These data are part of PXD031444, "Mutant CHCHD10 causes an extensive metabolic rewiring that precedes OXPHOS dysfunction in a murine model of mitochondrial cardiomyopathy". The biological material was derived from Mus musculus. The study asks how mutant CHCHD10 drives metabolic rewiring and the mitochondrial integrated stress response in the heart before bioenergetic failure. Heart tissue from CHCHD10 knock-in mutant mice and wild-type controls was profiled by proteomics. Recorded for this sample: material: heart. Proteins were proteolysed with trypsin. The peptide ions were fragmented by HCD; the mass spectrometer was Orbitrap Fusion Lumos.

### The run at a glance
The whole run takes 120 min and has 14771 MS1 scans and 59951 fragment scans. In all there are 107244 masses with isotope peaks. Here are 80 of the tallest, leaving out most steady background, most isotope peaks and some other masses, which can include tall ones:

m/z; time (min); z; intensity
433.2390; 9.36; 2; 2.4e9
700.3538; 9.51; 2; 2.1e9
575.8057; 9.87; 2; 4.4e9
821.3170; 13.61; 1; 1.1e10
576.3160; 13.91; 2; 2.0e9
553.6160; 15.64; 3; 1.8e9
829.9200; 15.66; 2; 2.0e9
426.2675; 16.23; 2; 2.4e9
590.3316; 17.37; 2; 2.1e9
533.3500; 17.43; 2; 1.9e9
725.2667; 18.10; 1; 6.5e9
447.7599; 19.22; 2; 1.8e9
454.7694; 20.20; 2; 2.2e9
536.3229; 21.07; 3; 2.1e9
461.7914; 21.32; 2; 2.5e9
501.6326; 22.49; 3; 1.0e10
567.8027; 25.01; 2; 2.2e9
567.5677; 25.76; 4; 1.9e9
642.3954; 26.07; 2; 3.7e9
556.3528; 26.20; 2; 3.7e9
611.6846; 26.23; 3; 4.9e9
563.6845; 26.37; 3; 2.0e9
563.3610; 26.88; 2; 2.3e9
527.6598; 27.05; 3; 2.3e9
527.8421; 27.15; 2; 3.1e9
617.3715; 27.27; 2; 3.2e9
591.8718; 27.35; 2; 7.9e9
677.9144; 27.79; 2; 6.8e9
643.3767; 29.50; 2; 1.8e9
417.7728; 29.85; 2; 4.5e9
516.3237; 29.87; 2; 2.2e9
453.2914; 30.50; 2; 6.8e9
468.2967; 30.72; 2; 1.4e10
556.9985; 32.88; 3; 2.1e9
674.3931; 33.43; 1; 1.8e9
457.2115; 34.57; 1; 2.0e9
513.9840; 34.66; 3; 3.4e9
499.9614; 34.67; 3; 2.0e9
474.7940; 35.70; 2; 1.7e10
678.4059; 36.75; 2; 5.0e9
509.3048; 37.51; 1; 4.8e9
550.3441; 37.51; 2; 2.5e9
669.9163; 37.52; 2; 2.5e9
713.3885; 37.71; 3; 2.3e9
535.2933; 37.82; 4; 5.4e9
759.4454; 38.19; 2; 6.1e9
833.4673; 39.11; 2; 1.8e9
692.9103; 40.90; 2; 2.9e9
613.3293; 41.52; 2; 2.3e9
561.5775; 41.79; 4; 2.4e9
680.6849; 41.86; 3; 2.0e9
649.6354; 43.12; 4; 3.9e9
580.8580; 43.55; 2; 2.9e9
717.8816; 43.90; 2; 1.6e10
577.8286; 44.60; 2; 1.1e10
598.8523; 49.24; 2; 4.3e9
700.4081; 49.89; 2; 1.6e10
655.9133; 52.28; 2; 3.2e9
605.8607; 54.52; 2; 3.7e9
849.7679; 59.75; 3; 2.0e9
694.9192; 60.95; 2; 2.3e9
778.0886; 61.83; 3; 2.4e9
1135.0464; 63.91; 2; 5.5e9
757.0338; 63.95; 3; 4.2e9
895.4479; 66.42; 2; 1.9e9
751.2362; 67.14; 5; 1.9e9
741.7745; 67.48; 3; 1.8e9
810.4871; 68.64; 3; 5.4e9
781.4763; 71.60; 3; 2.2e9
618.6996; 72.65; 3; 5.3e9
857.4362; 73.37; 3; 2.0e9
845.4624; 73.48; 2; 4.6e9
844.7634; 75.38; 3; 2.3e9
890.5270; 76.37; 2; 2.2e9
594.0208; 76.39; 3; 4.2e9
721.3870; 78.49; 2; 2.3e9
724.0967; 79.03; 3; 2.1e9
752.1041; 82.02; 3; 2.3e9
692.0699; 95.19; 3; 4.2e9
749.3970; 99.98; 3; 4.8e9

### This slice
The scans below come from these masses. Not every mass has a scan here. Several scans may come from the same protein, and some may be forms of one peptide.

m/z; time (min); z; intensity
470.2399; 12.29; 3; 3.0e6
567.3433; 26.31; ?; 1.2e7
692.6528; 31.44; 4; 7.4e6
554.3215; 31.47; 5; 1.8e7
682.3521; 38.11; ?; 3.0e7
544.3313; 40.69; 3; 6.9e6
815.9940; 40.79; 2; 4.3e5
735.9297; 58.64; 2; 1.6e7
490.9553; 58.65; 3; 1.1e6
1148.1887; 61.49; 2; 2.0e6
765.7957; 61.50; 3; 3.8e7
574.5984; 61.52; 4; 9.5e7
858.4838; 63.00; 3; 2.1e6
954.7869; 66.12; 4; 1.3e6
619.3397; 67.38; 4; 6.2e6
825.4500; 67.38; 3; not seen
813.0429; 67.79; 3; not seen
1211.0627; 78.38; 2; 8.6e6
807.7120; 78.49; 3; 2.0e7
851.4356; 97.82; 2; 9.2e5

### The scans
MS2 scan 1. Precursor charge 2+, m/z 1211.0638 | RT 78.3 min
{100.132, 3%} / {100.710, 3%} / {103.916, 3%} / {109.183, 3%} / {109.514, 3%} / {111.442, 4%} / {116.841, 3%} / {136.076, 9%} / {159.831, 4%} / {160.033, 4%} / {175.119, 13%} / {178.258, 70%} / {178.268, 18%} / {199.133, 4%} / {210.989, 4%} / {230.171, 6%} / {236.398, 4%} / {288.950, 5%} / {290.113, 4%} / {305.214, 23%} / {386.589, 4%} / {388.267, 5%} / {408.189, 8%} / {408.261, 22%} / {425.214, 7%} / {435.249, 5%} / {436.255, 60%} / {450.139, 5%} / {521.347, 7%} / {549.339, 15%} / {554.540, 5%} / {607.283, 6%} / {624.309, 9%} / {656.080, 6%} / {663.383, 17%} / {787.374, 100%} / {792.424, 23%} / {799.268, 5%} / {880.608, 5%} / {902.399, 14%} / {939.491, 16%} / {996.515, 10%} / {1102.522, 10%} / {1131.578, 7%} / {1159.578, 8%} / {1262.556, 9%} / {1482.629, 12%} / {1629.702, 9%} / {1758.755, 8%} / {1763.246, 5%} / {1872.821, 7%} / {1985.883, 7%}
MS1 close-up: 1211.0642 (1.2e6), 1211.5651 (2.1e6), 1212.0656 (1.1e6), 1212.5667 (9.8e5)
Candidates, best first:
1. (+304.21)-MINEFGYC(+57.02)SLDYGAAYSR	very high, 99%
Labelled peaks: 175.119: y1 | 425.214: y3 | 624.309: y6 | 787.374: y7 | 902.399: y8 | 1102.522: y10 | 1262.556: y11 | 1482.629: y13 | 1629.702: y14 | 1758.755: y15 | 1985.883: y17 | 436.255: b1 | 549.339: b2 | 663.383: b3 | 792.424: b4 | 939.491: b5 | 996.515: b6 | 1159.578: b7 | 408.189: y3-17 | 607.283: y6-17 | 408.261: a1 | 521.347: a2 | 1131.578: a7 | 136.076: Y immonium | 305.214: cleaved tag

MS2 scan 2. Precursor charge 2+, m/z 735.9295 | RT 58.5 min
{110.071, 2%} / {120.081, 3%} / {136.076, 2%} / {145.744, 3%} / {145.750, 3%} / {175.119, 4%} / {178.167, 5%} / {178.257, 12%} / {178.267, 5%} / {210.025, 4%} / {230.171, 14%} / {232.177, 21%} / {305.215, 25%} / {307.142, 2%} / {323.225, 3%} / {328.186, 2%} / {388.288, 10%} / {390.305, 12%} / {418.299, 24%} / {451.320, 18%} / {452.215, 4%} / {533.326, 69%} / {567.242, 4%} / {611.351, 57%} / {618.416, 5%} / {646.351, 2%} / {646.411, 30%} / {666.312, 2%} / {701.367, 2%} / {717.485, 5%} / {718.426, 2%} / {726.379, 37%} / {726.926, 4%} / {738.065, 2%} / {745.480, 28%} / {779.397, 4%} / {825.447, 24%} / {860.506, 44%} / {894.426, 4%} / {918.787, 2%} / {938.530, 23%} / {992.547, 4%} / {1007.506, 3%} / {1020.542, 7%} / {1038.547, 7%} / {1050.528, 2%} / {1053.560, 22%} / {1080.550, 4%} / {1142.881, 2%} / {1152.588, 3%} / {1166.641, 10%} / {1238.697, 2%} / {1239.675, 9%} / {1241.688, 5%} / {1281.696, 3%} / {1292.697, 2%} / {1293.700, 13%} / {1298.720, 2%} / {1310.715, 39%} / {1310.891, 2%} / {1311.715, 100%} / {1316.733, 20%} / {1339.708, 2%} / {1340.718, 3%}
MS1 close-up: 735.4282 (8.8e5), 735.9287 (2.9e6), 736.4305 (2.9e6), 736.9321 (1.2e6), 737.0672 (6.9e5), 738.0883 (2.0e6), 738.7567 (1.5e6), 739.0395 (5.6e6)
Candidates, best first:
1. (+304.21)-LDIVDC(+57.02)K(+304.21)	very high, 99%
Labelled peaks: 451.320: y1 | 611.351: y2 | 726.379: y3 | 825.447: y4 | 938.530: y5 | 1053.560: y6 | 418.299: b1 | 533.326: b2 | 646.411: b3 | 745.480: b4 | 860.506: b5 | 1020.542: b6 | 390.305: a1 | 618.416: a3 | 717.485: a4 | 992.547: a6 | 726.926: precursor-18^2+ | 328.186: internal DIV | 305.215: cleaved tag

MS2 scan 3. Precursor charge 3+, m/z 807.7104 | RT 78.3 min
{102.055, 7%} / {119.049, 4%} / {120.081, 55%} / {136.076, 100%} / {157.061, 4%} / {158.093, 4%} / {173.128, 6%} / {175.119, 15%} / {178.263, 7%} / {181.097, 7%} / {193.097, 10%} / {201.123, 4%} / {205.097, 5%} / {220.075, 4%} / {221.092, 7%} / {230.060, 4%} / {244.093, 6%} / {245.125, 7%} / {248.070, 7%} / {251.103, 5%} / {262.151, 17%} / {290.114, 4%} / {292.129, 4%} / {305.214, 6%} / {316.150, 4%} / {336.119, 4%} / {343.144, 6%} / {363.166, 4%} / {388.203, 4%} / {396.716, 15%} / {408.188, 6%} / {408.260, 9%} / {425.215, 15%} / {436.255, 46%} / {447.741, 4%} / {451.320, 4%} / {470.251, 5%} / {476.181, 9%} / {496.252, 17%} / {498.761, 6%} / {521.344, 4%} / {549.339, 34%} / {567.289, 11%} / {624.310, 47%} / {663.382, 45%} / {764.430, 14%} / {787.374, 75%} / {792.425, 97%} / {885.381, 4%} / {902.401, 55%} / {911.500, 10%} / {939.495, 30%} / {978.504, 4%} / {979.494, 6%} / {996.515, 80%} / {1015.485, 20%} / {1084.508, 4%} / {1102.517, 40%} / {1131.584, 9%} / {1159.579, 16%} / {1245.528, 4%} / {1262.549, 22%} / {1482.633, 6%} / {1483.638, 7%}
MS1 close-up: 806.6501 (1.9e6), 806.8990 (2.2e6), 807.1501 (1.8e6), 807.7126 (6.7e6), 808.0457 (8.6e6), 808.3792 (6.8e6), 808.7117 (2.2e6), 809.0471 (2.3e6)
The same neutral mass as scan 1, at another charge and at about the same time. Recurring here: scan 1's y1, y3, y6, y7, y8, y10, y11 and y13.
Candidates, best first:
1. (+304.21)-MINEFGYC(+57.02)SLDYGAAYSR	very high, 99%
Labelled peaks: 175.119: y1 | 262.151: y2 | 425.215: y3 | 496.252: y4 | 567.289: y5 | 624.310: y6 | 787.374: y7 | 902.401: y8 | 1015.485: y9 | 1102.517: y10 | 1262.549: y11 | 1482.633: y13 | 436.255: b1 | 549.339: b2 | 663.382: b3 | 792.425: b4 | 939.495: b5 | 996.515: b6 | 1159.579: b7 | 158.093: y1-17 | 245.125: y2-17 | 408.188: y3-17 | 885.381: y8-17 | 1084.508: y10-18 | 1245.528: y11-17 | 978.504: b6-18 | 979.494: b6-17 | 408.260: a1 | 521.344: a2 | 764.430: a4 | 911.500: a5 | 1131.584: a7 | 173.128: internal SL-28 | 193.097: internal GY-28 | 201.123: internal SL | 205.097: internal FG | 220.075: internal C(+57.02)S-28 | 221.092: internal GY | 230.060: internal C(+57.02)S-18 | 244.093: internal NE | 248.070: internal C(+57.02)S | 251.103: internal YS | 292.129: internal YGA | 316.150: internal SLD | 336.119: internal DYG | 363.166: internal YGAA | 476.181: internal C(+57.02)SLD | 102.055: E immonium | 120.081: F immonium | 136.076: Y immonium | 305.214: cleaved tag | 1483.638: y13 isotope

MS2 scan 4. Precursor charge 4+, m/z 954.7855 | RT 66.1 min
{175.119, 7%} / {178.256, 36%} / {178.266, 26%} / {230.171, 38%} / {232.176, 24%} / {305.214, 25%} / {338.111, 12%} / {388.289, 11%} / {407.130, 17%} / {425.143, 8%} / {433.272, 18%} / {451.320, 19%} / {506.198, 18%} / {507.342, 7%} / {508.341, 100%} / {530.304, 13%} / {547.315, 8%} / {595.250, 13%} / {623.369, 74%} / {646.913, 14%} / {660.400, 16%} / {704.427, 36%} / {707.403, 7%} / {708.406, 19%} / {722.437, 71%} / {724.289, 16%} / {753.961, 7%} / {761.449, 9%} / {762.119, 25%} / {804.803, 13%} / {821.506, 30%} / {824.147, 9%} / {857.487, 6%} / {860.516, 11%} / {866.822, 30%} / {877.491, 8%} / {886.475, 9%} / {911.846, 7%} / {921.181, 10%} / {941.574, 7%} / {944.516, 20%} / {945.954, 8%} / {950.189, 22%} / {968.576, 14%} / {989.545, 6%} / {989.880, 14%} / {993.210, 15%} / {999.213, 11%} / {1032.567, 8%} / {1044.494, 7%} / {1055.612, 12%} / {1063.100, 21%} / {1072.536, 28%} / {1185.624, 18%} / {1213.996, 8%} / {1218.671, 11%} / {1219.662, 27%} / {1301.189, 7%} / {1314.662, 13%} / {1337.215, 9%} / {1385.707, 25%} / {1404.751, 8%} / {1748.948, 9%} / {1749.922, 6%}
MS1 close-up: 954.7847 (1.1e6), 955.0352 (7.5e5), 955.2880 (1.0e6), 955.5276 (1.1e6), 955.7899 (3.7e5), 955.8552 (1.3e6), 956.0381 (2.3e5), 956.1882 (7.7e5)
Candidates, best first:
1. (+304.21)-QNLTVK(+304.21)DVTK(+304.21)EDQGEYSFVVDGK(+304.21)	very high, 99%
Labelled peaks: 451.320: y1 | 508.341: y2 | 623.369: y3 | 722.437: y4 | 821.506: y5 | 968.576: y6 | 1055.612: y7 | 1218.671: y8 | 433.272: b1 | 547.315: b2 | 660.400: b3 | 761.449: b4 | 860.516: b5 | 646.913: b6^2+ | 704.427: b7^2+ | 753.961: b8^2+ | 762.119: b12^3+ | 804.803: b13^3+ | 866.822: b15^3+ | 921.181: b16^3+ | 950.189: b17^3+ | 999.213: b18^3+ | 305.214: cleaved tag

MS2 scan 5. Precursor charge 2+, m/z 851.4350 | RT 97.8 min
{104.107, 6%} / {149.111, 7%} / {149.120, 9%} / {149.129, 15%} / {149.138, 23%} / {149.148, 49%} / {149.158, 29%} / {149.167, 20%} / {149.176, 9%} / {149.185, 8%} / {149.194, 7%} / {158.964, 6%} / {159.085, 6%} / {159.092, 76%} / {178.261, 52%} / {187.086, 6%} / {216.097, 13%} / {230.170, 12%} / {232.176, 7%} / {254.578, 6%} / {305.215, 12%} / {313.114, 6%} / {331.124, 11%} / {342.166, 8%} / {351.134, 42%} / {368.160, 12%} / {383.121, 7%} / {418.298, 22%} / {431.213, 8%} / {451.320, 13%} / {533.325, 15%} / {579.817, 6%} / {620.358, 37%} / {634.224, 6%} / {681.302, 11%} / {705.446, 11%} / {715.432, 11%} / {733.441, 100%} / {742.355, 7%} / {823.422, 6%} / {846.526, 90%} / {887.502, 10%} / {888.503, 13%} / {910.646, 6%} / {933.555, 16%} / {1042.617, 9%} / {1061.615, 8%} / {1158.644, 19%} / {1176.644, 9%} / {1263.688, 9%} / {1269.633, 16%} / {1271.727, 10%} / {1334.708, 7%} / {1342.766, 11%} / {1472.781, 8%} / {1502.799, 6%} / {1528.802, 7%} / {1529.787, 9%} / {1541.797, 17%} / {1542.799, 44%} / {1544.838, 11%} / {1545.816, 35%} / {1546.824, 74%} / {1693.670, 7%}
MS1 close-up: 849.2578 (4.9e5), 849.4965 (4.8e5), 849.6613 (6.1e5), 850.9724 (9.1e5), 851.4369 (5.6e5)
Candidates, best first:
1. (+304.21)-IDSIISQDSAWY	very high, 99%
Labelled peaks: 368.160: y2 | 418.298: b1 | 533.325: b2 | 620.358: b3 | 733.441: b4 | 846.526: b5 | 933.555: b6 | 1061.615: b7 | 1176.644: b8 | 1334.708: b10 | 715.432: b4-18 | 705.446: a4 | 313.114: internal SQD-18 | 331.124: internal SQD | 159.092: W immonium | 305.215: cleaved tag

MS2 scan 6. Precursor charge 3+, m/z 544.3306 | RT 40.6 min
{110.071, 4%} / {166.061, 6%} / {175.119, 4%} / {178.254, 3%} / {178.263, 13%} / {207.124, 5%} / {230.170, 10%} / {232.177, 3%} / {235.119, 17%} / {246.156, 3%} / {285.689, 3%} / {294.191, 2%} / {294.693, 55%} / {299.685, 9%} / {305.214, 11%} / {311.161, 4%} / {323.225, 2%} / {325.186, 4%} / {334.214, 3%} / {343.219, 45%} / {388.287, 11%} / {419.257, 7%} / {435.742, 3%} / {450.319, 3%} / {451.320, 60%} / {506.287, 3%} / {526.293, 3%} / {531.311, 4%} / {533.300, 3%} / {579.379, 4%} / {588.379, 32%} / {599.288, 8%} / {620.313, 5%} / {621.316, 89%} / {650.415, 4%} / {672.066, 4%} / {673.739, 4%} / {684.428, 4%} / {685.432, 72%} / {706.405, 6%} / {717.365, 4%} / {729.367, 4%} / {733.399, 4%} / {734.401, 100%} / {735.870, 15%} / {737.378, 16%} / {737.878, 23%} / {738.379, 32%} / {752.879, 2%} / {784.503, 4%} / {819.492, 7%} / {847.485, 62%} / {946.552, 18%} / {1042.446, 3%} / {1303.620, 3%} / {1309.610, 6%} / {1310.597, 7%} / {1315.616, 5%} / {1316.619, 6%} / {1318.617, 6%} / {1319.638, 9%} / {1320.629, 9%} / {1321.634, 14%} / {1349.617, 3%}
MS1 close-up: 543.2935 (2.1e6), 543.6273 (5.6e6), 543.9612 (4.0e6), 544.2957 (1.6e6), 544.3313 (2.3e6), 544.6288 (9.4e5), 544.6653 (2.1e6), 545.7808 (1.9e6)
Candidates, best first:
1. (+304.21)-NSDIIVPHK(+304.21)	very high, 99%
Labelled peaks: 451.320: y1 | 588.379: y2 | 294.693: y2^2+ | 685.432: y3 | 343.219: y3^2+ | 784.503: y4 | 419.257: b1 | 506.287: b2 | 621.316: b3 | 734.401: b4 | 847.485: b5 | 946.552: b6 | 706.405: a4 | 819.492: a5 | 207.124: internal PH-28 | 235.119: internal PH | 110.071: H immonium | 305.214: cleaved tag

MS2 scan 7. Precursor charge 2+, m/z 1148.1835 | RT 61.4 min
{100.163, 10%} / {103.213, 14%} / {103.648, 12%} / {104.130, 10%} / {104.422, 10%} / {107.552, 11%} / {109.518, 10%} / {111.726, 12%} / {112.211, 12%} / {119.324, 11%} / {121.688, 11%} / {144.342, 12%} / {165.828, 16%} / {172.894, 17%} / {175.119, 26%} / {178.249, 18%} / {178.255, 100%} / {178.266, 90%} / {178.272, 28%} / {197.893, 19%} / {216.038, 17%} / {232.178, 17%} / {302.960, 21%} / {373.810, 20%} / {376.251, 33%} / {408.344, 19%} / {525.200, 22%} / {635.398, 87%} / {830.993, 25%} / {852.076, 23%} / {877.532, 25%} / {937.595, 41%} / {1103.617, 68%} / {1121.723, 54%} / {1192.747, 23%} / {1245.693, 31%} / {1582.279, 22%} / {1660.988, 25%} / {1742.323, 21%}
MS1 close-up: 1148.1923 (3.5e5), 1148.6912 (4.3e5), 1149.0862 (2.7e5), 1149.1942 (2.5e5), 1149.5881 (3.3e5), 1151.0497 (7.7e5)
Candidates, best first:
1. (+304.21)-AK(+304.21)EIAAPELEPLHLR	high, 90%
Labelled peaks: 175.119: y1 | 635.398: y5 | 877.532: y7 | 1103.617: y9 | 1245.693: y11 | 376.251: b1 | 937.595: b3 | 1121.723: b5 | 1192.747: b6 | 1660.988: b10 | 830.993: b10^2+

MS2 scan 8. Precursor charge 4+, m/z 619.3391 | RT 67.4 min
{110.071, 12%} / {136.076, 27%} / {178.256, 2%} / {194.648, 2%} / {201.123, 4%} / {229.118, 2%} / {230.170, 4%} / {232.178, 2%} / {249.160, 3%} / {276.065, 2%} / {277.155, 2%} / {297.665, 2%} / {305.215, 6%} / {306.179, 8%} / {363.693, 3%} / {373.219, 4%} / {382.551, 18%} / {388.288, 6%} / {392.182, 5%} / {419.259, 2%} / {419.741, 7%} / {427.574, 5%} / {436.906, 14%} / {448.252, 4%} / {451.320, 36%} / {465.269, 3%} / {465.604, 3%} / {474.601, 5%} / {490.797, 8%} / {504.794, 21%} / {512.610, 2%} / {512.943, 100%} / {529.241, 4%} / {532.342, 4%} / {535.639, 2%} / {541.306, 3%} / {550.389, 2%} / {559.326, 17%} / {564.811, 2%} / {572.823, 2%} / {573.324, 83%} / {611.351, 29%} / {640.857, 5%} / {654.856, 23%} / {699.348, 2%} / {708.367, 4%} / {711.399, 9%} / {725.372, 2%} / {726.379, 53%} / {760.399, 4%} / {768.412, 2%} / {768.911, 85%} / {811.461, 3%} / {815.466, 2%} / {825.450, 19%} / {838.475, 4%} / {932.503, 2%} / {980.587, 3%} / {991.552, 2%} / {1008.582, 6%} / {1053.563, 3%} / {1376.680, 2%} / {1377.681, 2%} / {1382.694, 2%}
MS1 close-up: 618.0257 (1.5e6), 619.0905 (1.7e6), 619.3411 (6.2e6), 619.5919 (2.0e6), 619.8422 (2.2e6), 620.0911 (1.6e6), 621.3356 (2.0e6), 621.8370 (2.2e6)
Relative to scan 2, this peptide measures about 1003.48 Da heavier. Recurring here: scan 2's y1, y2, y3, y4 and y6.
Candidates, best first:
1. (+304.21)-VRYDGIHYLDIVDC(+57.02)K(+304.21)	very high, 99%
Labelled peaks: 451.320: y1 | 611.351: y2 | 306.179: y2^2+ | 726.379: y3 | 363.693: y3^2+ | 825.450: y4 | 1053.563: y6 | 838.475: b4 | 419.741: b4^2+ | 448.252: b5^2+ | 1008.582: b6 | 504.794: b6^2+ | 573.324: b7^2+ | 382.551: b7^3+ | 654.856: b8^2+ | 436.906: b8^3+ | 711.399: b9^2+ | 474.601: b9^3+ | 768.911: b10^2+ | 512.943: b10^3+ | 932.503: b13^2+ | 297.665: y2-17^2+ | 708.367: y3-18 | 725.372: y9-17^2+ | 991.552: b6-17 | 564.811: b7-17^2+ | 760.399: b10-17^2+ | 980.587: a6 | 201.123: internal LD-28 | 229.118: internal LD | 249.160: internal YL-28 | 276.065: internal DC(+57.02) | 277.155: internal YL | 392.182: internal YLD | 529.241: internal HYLD | 110.071: H immonium | 136.076: Y immonium | 305.215: cleaved tag

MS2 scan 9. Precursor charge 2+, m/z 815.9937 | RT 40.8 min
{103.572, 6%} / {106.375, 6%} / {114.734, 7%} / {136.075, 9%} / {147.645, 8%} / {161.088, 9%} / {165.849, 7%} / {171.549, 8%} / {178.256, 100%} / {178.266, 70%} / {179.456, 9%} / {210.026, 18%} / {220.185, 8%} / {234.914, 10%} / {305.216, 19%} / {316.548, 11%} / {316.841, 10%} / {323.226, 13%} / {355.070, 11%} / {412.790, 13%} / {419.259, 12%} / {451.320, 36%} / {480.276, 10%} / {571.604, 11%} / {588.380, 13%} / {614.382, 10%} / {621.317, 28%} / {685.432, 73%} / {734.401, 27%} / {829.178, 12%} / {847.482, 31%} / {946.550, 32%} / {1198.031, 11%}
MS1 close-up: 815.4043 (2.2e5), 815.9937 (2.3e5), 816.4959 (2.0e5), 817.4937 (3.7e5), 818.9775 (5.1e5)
The same neutral mass as scan 6, at another charge and at about the same time. The peaks in common include scan 6's b1, b3, b4, b5, b6, y1, y2 and y3.
Candidates, best first:
1. (+304.21)-NSDIIVPHK(+304.21)	very high, 99%
Labelled peaks: 451.320: y1 | 588.380: y2 | 685.432: y3 | 419.259: b1 | 621.317: b3 | 734.401: b4 | 847.482: b5 | 946.550: b6 | 305.216: cleaved tag

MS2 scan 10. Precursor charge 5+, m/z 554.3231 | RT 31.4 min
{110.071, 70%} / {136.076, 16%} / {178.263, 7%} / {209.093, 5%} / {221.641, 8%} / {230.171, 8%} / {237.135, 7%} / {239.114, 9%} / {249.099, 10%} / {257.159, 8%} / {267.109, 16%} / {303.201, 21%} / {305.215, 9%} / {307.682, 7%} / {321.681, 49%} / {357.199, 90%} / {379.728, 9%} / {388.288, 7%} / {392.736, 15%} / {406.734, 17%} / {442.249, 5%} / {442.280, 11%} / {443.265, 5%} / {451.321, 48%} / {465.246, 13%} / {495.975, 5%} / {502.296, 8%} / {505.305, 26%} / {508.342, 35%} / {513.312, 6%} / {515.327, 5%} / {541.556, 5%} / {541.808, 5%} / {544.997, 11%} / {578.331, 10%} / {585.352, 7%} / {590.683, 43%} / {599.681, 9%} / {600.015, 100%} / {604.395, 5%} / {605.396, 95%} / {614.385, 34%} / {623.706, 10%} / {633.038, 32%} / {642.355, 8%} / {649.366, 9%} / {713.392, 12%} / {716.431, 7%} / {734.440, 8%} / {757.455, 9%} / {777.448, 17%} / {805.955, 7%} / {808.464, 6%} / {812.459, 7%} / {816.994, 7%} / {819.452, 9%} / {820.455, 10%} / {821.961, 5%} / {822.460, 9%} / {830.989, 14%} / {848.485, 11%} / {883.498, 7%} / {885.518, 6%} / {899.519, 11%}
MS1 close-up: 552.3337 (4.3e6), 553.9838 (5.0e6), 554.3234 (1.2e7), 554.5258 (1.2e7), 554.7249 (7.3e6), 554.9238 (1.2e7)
Candidates, best first:
1. (+304.21)-RAPEPK(+304.21)PEFHVHEPGK(+304.21)	very high, 99%
Labelled peaks: 451.321: y1 | 508.342: y2 | 605.396: y3 | 303.201: y3^2+ | 734.440: y4 | 379.728: b4^2+ | 757.455: b8^2+ | 505.305: b8^3+ | 830.989: b9^2+ | 899.519: b10^2+ | 600.015: b10^3+ | 633.038: b11^3+ | 716.431: y4-18 | 515.327: b2-17 | 237.135: internal HV | 239.114: internal HE-28 | 249.099: internal HE-18 | 267.109: internal HE | 110.071: H immonium | 305.215: cleaved tag
Probably mixed in: (+304.21)-HAEAVAYYK(+304.21), charge 3, m/z 553.98; its peaks: 513.312: b2 | 614.385: y2 | 642.355: b3 | 713.392: b4 | 777.448: y3 | 812.459: b5 | 848.485: y4 | 883.498: b6

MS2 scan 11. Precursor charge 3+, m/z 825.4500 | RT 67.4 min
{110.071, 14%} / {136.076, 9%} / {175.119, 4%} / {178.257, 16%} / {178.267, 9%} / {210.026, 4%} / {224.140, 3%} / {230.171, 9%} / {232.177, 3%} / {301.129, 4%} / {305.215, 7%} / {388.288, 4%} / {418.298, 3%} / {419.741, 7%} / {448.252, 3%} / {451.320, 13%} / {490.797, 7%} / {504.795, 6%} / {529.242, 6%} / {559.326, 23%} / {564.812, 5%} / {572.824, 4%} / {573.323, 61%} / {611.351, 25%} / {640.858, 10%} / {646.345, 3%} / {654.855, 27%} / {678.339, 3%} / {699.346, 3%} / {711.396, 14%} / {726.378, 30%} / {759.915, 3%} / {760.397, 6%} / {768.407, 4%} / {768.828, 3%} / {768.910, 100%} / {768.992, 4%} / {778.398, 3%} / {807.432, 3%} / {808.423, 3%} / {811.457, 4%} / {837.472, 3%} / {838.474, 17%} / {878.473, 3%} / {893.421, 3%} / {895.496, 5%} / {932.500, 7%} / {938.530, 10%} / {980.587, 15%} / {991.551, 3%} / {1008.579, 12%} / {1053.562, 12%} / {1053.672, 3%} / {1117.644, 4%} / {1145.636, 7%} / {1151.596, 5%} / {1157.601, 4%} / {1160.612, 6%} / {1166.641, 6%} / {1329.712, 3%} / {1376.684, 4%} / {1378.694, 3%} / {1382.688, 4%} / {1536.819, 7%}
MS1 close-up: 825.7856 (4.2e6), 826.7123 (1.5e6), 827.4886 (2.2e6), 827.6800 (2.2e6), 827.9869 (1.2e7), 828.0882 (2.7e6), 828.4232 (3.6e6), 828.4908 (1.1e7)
The same neutral mass as scan 8, in a different charge state and at about the same time. The peaks in common include scan 8's b8^2+, b9^2+, b10^2+, b13^2+, y1, y2, y3 and y6.
Candidates, best first:
1. (+304.21)-VRYDGIHYLDIVDC(+57.02)K(+304.21)	very high, 99%
Labelled peaks: 451.320: y1 | 611.351: y2 | 726.378: y3 | 938.530: y5 | 1053.562: y6 | 1166.641: y7 | 1329.712: y8 | 838.474: b4 | 419.741: b4^2+ | 895.496: b5 | 448.252: b5^2+ | 1008.579: b6 | 504.795: b6^2+ | 1145.636: b7 | 573.323: b7^2+ | 654.855: b8^2+ | 711.396: b9^2+ | 1536.819: b10 | 768.910: b10^2+ | 932.500: b13^2+ | 807.432: y4-18 | 808.423: y4-17 | 878.473: b5-17 | 991.551: b6-17 | 564.812: b7-17^2+ | 646.345: b8-17^2+ | 760.397: b10-17^2+ | 980.587: a6 | 1117.644: a7 | 301.129: internal HY | 529.242: internal HYLD | 110.071: H immonium | 136.076: Y immonium | 305.215: cleaved tag

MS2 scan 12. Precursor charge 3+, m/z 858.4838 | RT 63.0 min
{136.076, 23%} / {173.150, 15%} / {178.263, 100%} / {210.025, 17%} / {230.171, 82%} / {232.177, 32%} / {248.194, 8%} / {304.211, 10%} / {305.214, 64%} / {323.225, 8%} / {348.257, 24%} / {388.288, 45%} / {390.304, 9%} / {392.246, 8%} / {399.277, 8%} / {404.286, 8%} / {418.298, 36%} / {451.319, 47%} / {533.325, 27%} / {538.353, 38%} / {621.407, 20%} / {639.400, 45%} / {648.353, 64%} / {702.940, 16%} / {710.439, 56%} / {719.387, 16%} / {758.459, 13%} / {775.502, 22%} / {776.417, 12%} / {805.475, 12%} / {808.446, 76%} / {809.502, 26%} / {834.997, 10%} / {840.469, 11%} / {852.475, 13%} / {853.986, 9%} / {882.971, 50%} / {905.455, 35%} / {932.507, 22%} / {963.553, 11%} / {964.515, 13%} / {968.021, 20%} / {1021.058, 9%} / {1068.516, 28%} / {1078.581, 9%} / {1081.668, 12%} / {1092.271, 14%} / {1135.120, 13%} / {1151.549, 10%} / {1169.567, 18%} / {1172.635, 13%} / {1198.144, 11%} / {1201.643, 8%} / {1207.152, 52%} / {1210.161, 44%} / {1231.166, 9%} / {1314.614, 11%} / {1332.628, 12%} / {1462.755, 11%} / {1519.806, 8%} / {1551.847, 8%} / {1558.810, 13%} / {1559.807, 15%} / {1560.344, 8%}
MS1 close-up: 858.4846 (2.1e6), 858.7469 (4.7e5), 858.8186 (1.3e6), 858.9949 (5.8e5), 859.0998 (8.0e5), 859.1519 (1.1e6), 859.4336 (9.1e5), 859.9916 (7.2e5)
Candidates, best first:
1. (+304.21)-LDDAGEYTYK(+304.21)VATSK(+304.21)	very high, 99%
Labelled peaks: 451.319: y1 | 538.353: y2 | 639.400: y3 | 710.439: y4 | 809.502: y5 | 621.407: y6^2+ | 702.940: y7^2+ | 834.997: y9^2+ | 963.553: y12^2+ | 1021.058: y13^2+ | 1078.581: y14^2+ | 418.298: b1 | 533.325: b2 | 648.353: b3 | 719.387: b4 | 776.417: b5 | 905.455: b6 | 1068.516: b7 | 1169.567: b8 | 1332.628: b9 | 882.971: b10^2+ | 932.507: b11^2+ | 968.021: b12^2+ | 1151.549: b8-18 | 1314.614: b9-18 | 390.304: a1 | 852.475: precursor-18^3+ | 136.076: Y immonium | 305.214: cleaved tag

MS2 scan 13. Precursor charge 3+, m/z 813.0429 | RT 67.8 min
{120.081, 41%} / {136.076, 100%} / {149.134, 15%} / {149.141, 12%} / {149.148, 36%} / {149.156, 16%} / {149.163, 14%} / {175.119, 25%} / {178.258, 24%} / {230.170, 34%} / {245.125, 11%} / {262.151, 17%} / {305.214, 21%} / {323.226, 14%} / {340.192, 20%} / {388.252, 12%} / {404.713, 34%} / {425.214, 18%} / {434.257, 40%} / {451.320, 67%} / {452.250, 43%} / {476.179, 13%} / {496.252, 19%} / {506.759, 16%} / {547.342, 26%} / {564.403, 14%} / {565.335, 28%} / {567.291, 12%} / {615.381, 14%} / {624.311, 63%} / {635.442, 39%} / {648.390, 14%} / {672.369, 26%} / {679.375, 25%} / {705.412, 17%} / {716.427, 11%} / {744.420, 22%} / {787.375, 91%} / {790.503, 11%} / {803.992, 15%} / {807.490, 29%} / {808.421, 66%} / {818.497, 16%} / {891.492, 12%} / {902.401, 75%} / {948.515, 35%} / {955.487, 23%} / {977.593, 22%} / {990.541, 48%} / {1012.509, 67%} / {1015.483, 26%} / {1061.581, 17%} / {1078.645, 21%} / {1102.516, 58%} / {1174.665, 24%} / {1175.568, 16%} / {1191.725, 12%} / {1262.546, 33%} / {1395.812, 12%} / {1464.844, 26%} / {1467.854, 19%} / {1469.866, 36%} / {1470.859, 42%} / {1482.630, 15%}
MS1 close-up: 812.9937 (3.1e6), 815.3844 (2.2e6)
Compared with scan 1, the neutral mass is about 15.99 Da heavier. Recurring here: that scan's y1, y3, y6, y7, y8, y10, y11 and y13. Shifted by that mass: that scan's b1 to 452.250, b2 to 565.335, b3 to 679.375, b4 to 808.421, b5 to 955.487.
Candidates, best first:
1. (+304.21)-M(+15.99)INEFGYC(+57.02)SLDYGAAYSR	very high, 99%
Labelled peaks: 175.119: y1 | 262.151: y2 | 425.214: y3 | 496.252: y4 | 567.291: y5 | 624.311: y6 | 787.375: y7 | 902.401: y8 | 1015.483: y9 | 1102.516: y10 | 1262.546: y11 | 1482.630: y13 | 452.250: b1 | 565.335: b2 | 679.375: b3 | 808.421: b4 | 955.487: b5 | 1012.509: b6 | 1175.568: b7 | 245.125: y2-17 | 615.381: b3-64 | 744.420: b4-64 | 891.492: b5-64 | 948.515: b6-64 | 476.179: internal C(+57.02)SLD | 120.081: F immonium | 136.076: Y immonium | 305.214: cleaved tag

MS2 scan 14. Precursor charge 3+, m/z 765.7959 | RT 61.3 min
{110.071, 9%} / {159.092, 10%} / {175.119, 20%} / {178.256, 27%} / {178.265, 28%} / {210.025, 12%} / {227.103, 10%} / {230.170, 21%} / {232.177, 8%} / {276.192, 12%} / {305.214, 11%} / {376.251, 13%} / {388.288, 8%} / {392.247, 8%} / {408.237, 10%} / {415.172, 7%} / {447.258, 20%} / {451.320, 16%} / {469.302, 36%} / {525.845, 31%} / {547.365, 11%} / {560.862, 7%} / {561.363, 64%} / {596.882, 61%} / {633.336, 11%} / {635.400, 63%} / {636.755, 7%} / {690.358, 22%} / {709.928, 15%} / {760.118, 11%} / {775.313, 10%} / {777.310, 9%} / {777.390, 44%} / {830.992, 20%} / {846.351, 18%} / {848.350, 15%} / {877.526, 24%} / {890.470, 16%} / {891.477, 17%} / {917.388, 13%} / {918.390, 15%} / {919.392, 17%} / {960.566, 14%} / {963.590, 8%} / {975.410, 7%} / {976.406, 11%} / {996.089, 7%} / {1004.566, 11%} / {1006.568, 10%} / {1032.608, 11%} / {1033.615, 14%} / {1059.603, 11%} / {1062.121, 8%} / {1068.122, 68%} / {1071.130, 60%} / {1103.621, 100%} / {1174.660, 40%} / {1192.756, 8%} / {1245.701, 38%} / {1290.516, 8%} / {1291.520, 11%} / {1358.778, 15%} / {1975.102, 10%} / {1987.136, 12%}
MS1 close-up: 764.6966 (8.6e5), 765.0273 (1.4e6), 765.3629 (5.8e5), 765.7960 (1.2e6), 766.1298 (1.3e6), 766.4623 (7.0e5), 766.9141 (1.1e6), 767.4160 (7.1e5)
Same neutral mass as scan 7, in a different charge state and at about the same time. The peaks in common include scan 7's b1, b6, b10^2+, y1, y5, y7, y9 and y11.
Candidates, best first:
1. (+304.21)-AK(+304.21)EIAAPELEPLHLR	very high, 99%
Labelled peaks: 175.119: y1 | 635.400: y5 | 877.526: y7 | 1006.568: y8 | 1103.621: y9 | 1174.660: y10 | 1245.701: y11 | 1358.778: y12 | 960.566: y14^2+ | 376.251: b1 | 469.302: b3^2+ | 525.845: b4^2+ | 561.363: b5^2+ | 1192.756: b6 | 596.882: b6^2+ | 709.928: b8^2+ | 830.992: b10^2+ | 408.237: y3-17 | 760.118: precursor-17^3+ | 227.103: internal PE | 110.071: H immonium | 305.214: cleaved tag

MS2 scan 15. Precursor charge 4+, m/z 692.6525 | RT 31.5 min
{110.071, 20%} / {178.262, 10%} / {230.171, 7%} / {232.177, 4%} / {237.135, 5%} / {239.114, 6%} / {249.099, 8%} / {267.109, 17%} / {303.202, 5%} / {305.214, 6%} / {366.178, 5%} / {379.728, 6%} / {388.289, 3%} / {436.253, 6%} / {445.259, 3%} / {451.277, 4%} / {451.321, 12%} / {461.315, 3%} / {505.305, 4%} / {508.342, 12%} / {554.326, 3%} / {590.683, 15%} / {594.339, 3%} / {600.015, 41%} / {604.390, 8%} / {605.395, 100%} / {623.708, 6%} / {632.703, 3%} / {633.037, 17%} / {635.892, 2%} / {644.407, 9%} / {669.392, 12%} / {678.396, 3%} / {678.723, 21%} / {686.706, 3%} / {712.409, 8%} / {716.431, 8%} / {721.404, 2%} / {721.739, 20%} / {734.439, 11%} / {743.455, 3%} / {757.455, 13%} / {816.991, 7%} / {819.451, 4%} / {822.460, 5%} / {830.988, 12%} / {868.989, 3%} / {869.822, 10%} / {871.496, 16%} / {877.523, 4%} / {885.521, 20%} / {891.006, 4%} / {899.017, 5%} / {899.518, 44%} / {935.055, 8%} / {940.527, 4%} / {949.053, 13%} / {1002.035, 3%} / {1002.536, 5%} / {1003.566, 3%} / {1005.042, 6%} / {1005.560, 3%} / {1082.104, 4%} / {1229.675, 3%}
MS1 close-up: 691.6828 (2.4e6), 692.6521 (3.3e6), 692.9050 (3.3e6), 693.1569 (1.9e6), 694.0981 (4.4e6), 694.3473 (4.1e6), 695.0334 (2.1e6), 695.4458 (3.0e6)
The same neutral mass as scan 10, at another charge and at about the same time. The peaks in common include scan 10's b10^2+, b10^3+, b11^3+, y1, y2, y3, y3^2+ and y4.
Candidates, best first:
1. (+304.21)-RAPEPK(+304.21)PEFHVHEPGK(+304.21)	very high, 99%
Labelled peaks: 451.321: y1 | 508.342: y2 | 605.395: y3 | 303.202: y3^2+ | 734.439: y4 | 871.496: y5 | 436.253: y5^2+ | 461.315: b1 | 379.728: b4^2+ | 644.407: b6^2+ | 757.455: b8^2+ | 505.305: b8^3+ | 830.988: b9^2+ | 554.326: b9^3+ | 899.518: b10^2+ | 600.015: b10^3+ | 949.053: b11^2+ | 633.037: b11^3+ | 678.723: b12^3+ | 1082.104: b13^2+ | 721.739: b13^3+ | 716.431: y4-18 | 635.892: b6-17^2+ | 891.006: b10-17^2+ | 237.135: internal HV | 239.114: internal HE-28 | 249.099: internal HE-18 | 267.109: internal HE | 366.178: internal VHE | 110.071: H immonium | 305.214: cleaved tag

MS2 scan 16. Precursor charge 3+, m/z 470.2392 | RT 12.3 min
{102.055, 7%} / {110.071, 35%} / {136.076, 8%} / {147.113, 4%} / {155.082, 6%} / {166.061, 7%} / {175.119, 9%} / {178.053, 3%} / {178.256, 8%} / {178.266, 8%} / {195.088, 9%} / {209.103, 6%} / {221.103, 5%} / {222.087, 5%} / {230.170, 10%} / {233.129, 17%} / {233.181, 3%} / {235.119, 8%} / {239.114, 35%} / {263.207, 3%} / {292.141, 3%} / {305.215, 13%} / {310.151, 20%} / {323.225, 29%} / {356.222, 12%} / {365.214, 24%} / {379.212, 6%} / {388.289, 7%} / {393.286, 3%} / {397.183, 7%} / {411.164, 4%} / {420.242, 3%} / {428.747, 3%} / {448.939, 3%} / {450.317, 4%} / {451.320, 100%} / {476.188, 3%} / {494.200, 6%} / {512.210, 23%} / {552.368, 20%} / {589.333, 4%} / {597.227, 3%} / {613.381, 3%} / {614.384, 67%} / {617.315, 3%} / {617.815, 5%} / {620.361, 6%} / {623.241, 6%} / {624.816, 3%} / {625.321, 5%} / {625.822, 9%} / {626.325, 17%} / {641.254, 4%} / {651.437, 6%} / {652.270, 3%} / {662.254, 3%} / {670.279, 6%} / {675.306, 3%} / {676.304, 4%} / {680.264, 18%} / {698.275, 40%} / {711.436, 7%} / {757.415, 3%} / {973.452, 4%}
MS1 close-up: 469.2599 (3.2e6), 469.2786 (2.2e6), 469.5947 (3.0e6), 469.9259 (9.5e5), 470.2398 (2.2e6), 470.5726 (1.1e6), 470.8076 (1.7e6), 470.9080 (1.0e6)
Candidates, best first:
1. THASDEGPYK(+304.21)	very high, 99%
Labelled peaks: 451.320: y1 | 614.384: y2 | 711.436: y3 | 356.222: y3^2+ | 239.114: b2 | 310.151: b3 | 397.183: b4 | 512.210: b5 | 641.254: b6 | 698.275: b7 | 221.103: b2-18 | 292.141: b3-18 | 494.200: b5-18 | 623.241: b6-18 | 680.264: b7-18 | 670.279: a7 | 155.082: internal GP | 209.103: internal HA | 411.164: internal HASD | 102.055: E immonium | 110.071: H immonium | 136.076: Y immonium | 305.215: cleaved tag

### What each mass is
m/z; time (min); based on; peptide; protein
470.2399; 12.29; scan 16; THASDEGPYK(+304.21); Ttn
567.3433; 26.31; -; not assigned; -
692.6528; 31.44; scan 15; (+304.21)-RAPEPK(+304.21)PEFHVHEPGK(+304.21); Ttn
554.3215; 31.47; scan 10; (+304.21)-RAPEPK(+304.21)PEFHVHEPGK(+304.21); Ttn
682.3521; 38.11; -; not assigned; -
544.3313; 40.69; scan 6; (+304.21)-NSDIIVPHK(+304.21); Ttn
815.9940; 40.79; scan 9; (+304.21)-NSDIIVPHK(+304.21); Ttn
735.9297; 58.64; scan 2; (+304.21)-LDIVDC(+57.02)K(+304.21); Ttn
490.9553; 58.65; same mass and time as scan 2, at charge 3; (+304.21)-LDIVDC(+57.02)K(+304.21); Ttn
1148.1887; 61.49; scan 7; (+304.21)-AK(+304.21)EIAAPELEPLHLR; Ttn
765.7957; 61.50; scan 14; (+304.21)-AK(+304.21)EIAAPELEPLHLR; Ttn
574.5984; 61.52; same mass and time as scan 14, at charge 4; (+304.21)-AK(+304.21)EIAAPELEPLHLR; Ttn
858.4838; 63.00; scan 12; (+304.21)-LDDAGEYTYK(+304.21)VATSK(+304.21); Ttn
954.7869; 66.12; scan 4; (+304.21)-QNLTVK(+304.21)DVTK(+304.21)EDQGEYSFVVDGK(+304.21); Ttn
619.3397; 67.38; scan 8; (+304.21)-VRYDGIHYLDIVDC(+57.02)K(+304.21); Ttn
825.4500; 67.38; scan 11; (+304.21)-VRYDGIHYLDIVDC(+57.02)K(+304.21); Ttn
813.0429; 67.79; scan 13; (+304.21)-M(+15.99)INEFGYC(+57.02)SLDYGAAYSR; Ttn
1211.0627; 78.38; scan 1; (+304.21)-MINEFGYC(+57.02)SLDYGAAYSR; Ttn
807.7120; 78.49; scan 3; (+304.21)-MINEFGYC(+57.02)SLDYGAAYSR; Ttn
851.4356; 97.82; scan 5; (+304.21)-IDSIISQDSAWY; Ttn

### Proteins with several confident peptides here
- Scans 1, 2, 3, 4, 5, 6, 7, 8, 9, 10, 11, 12, 13, 14, 15 and 16: 10 peptides of Titin (Ttn, A2ASS6). These scans cover residues 1598-1606, 1623-1634, 1675-1689, 1759-1776, 1895-1909, 1947-1962, 2327-2349, 2513-2522 and 2689-2703 of its 35213 residues.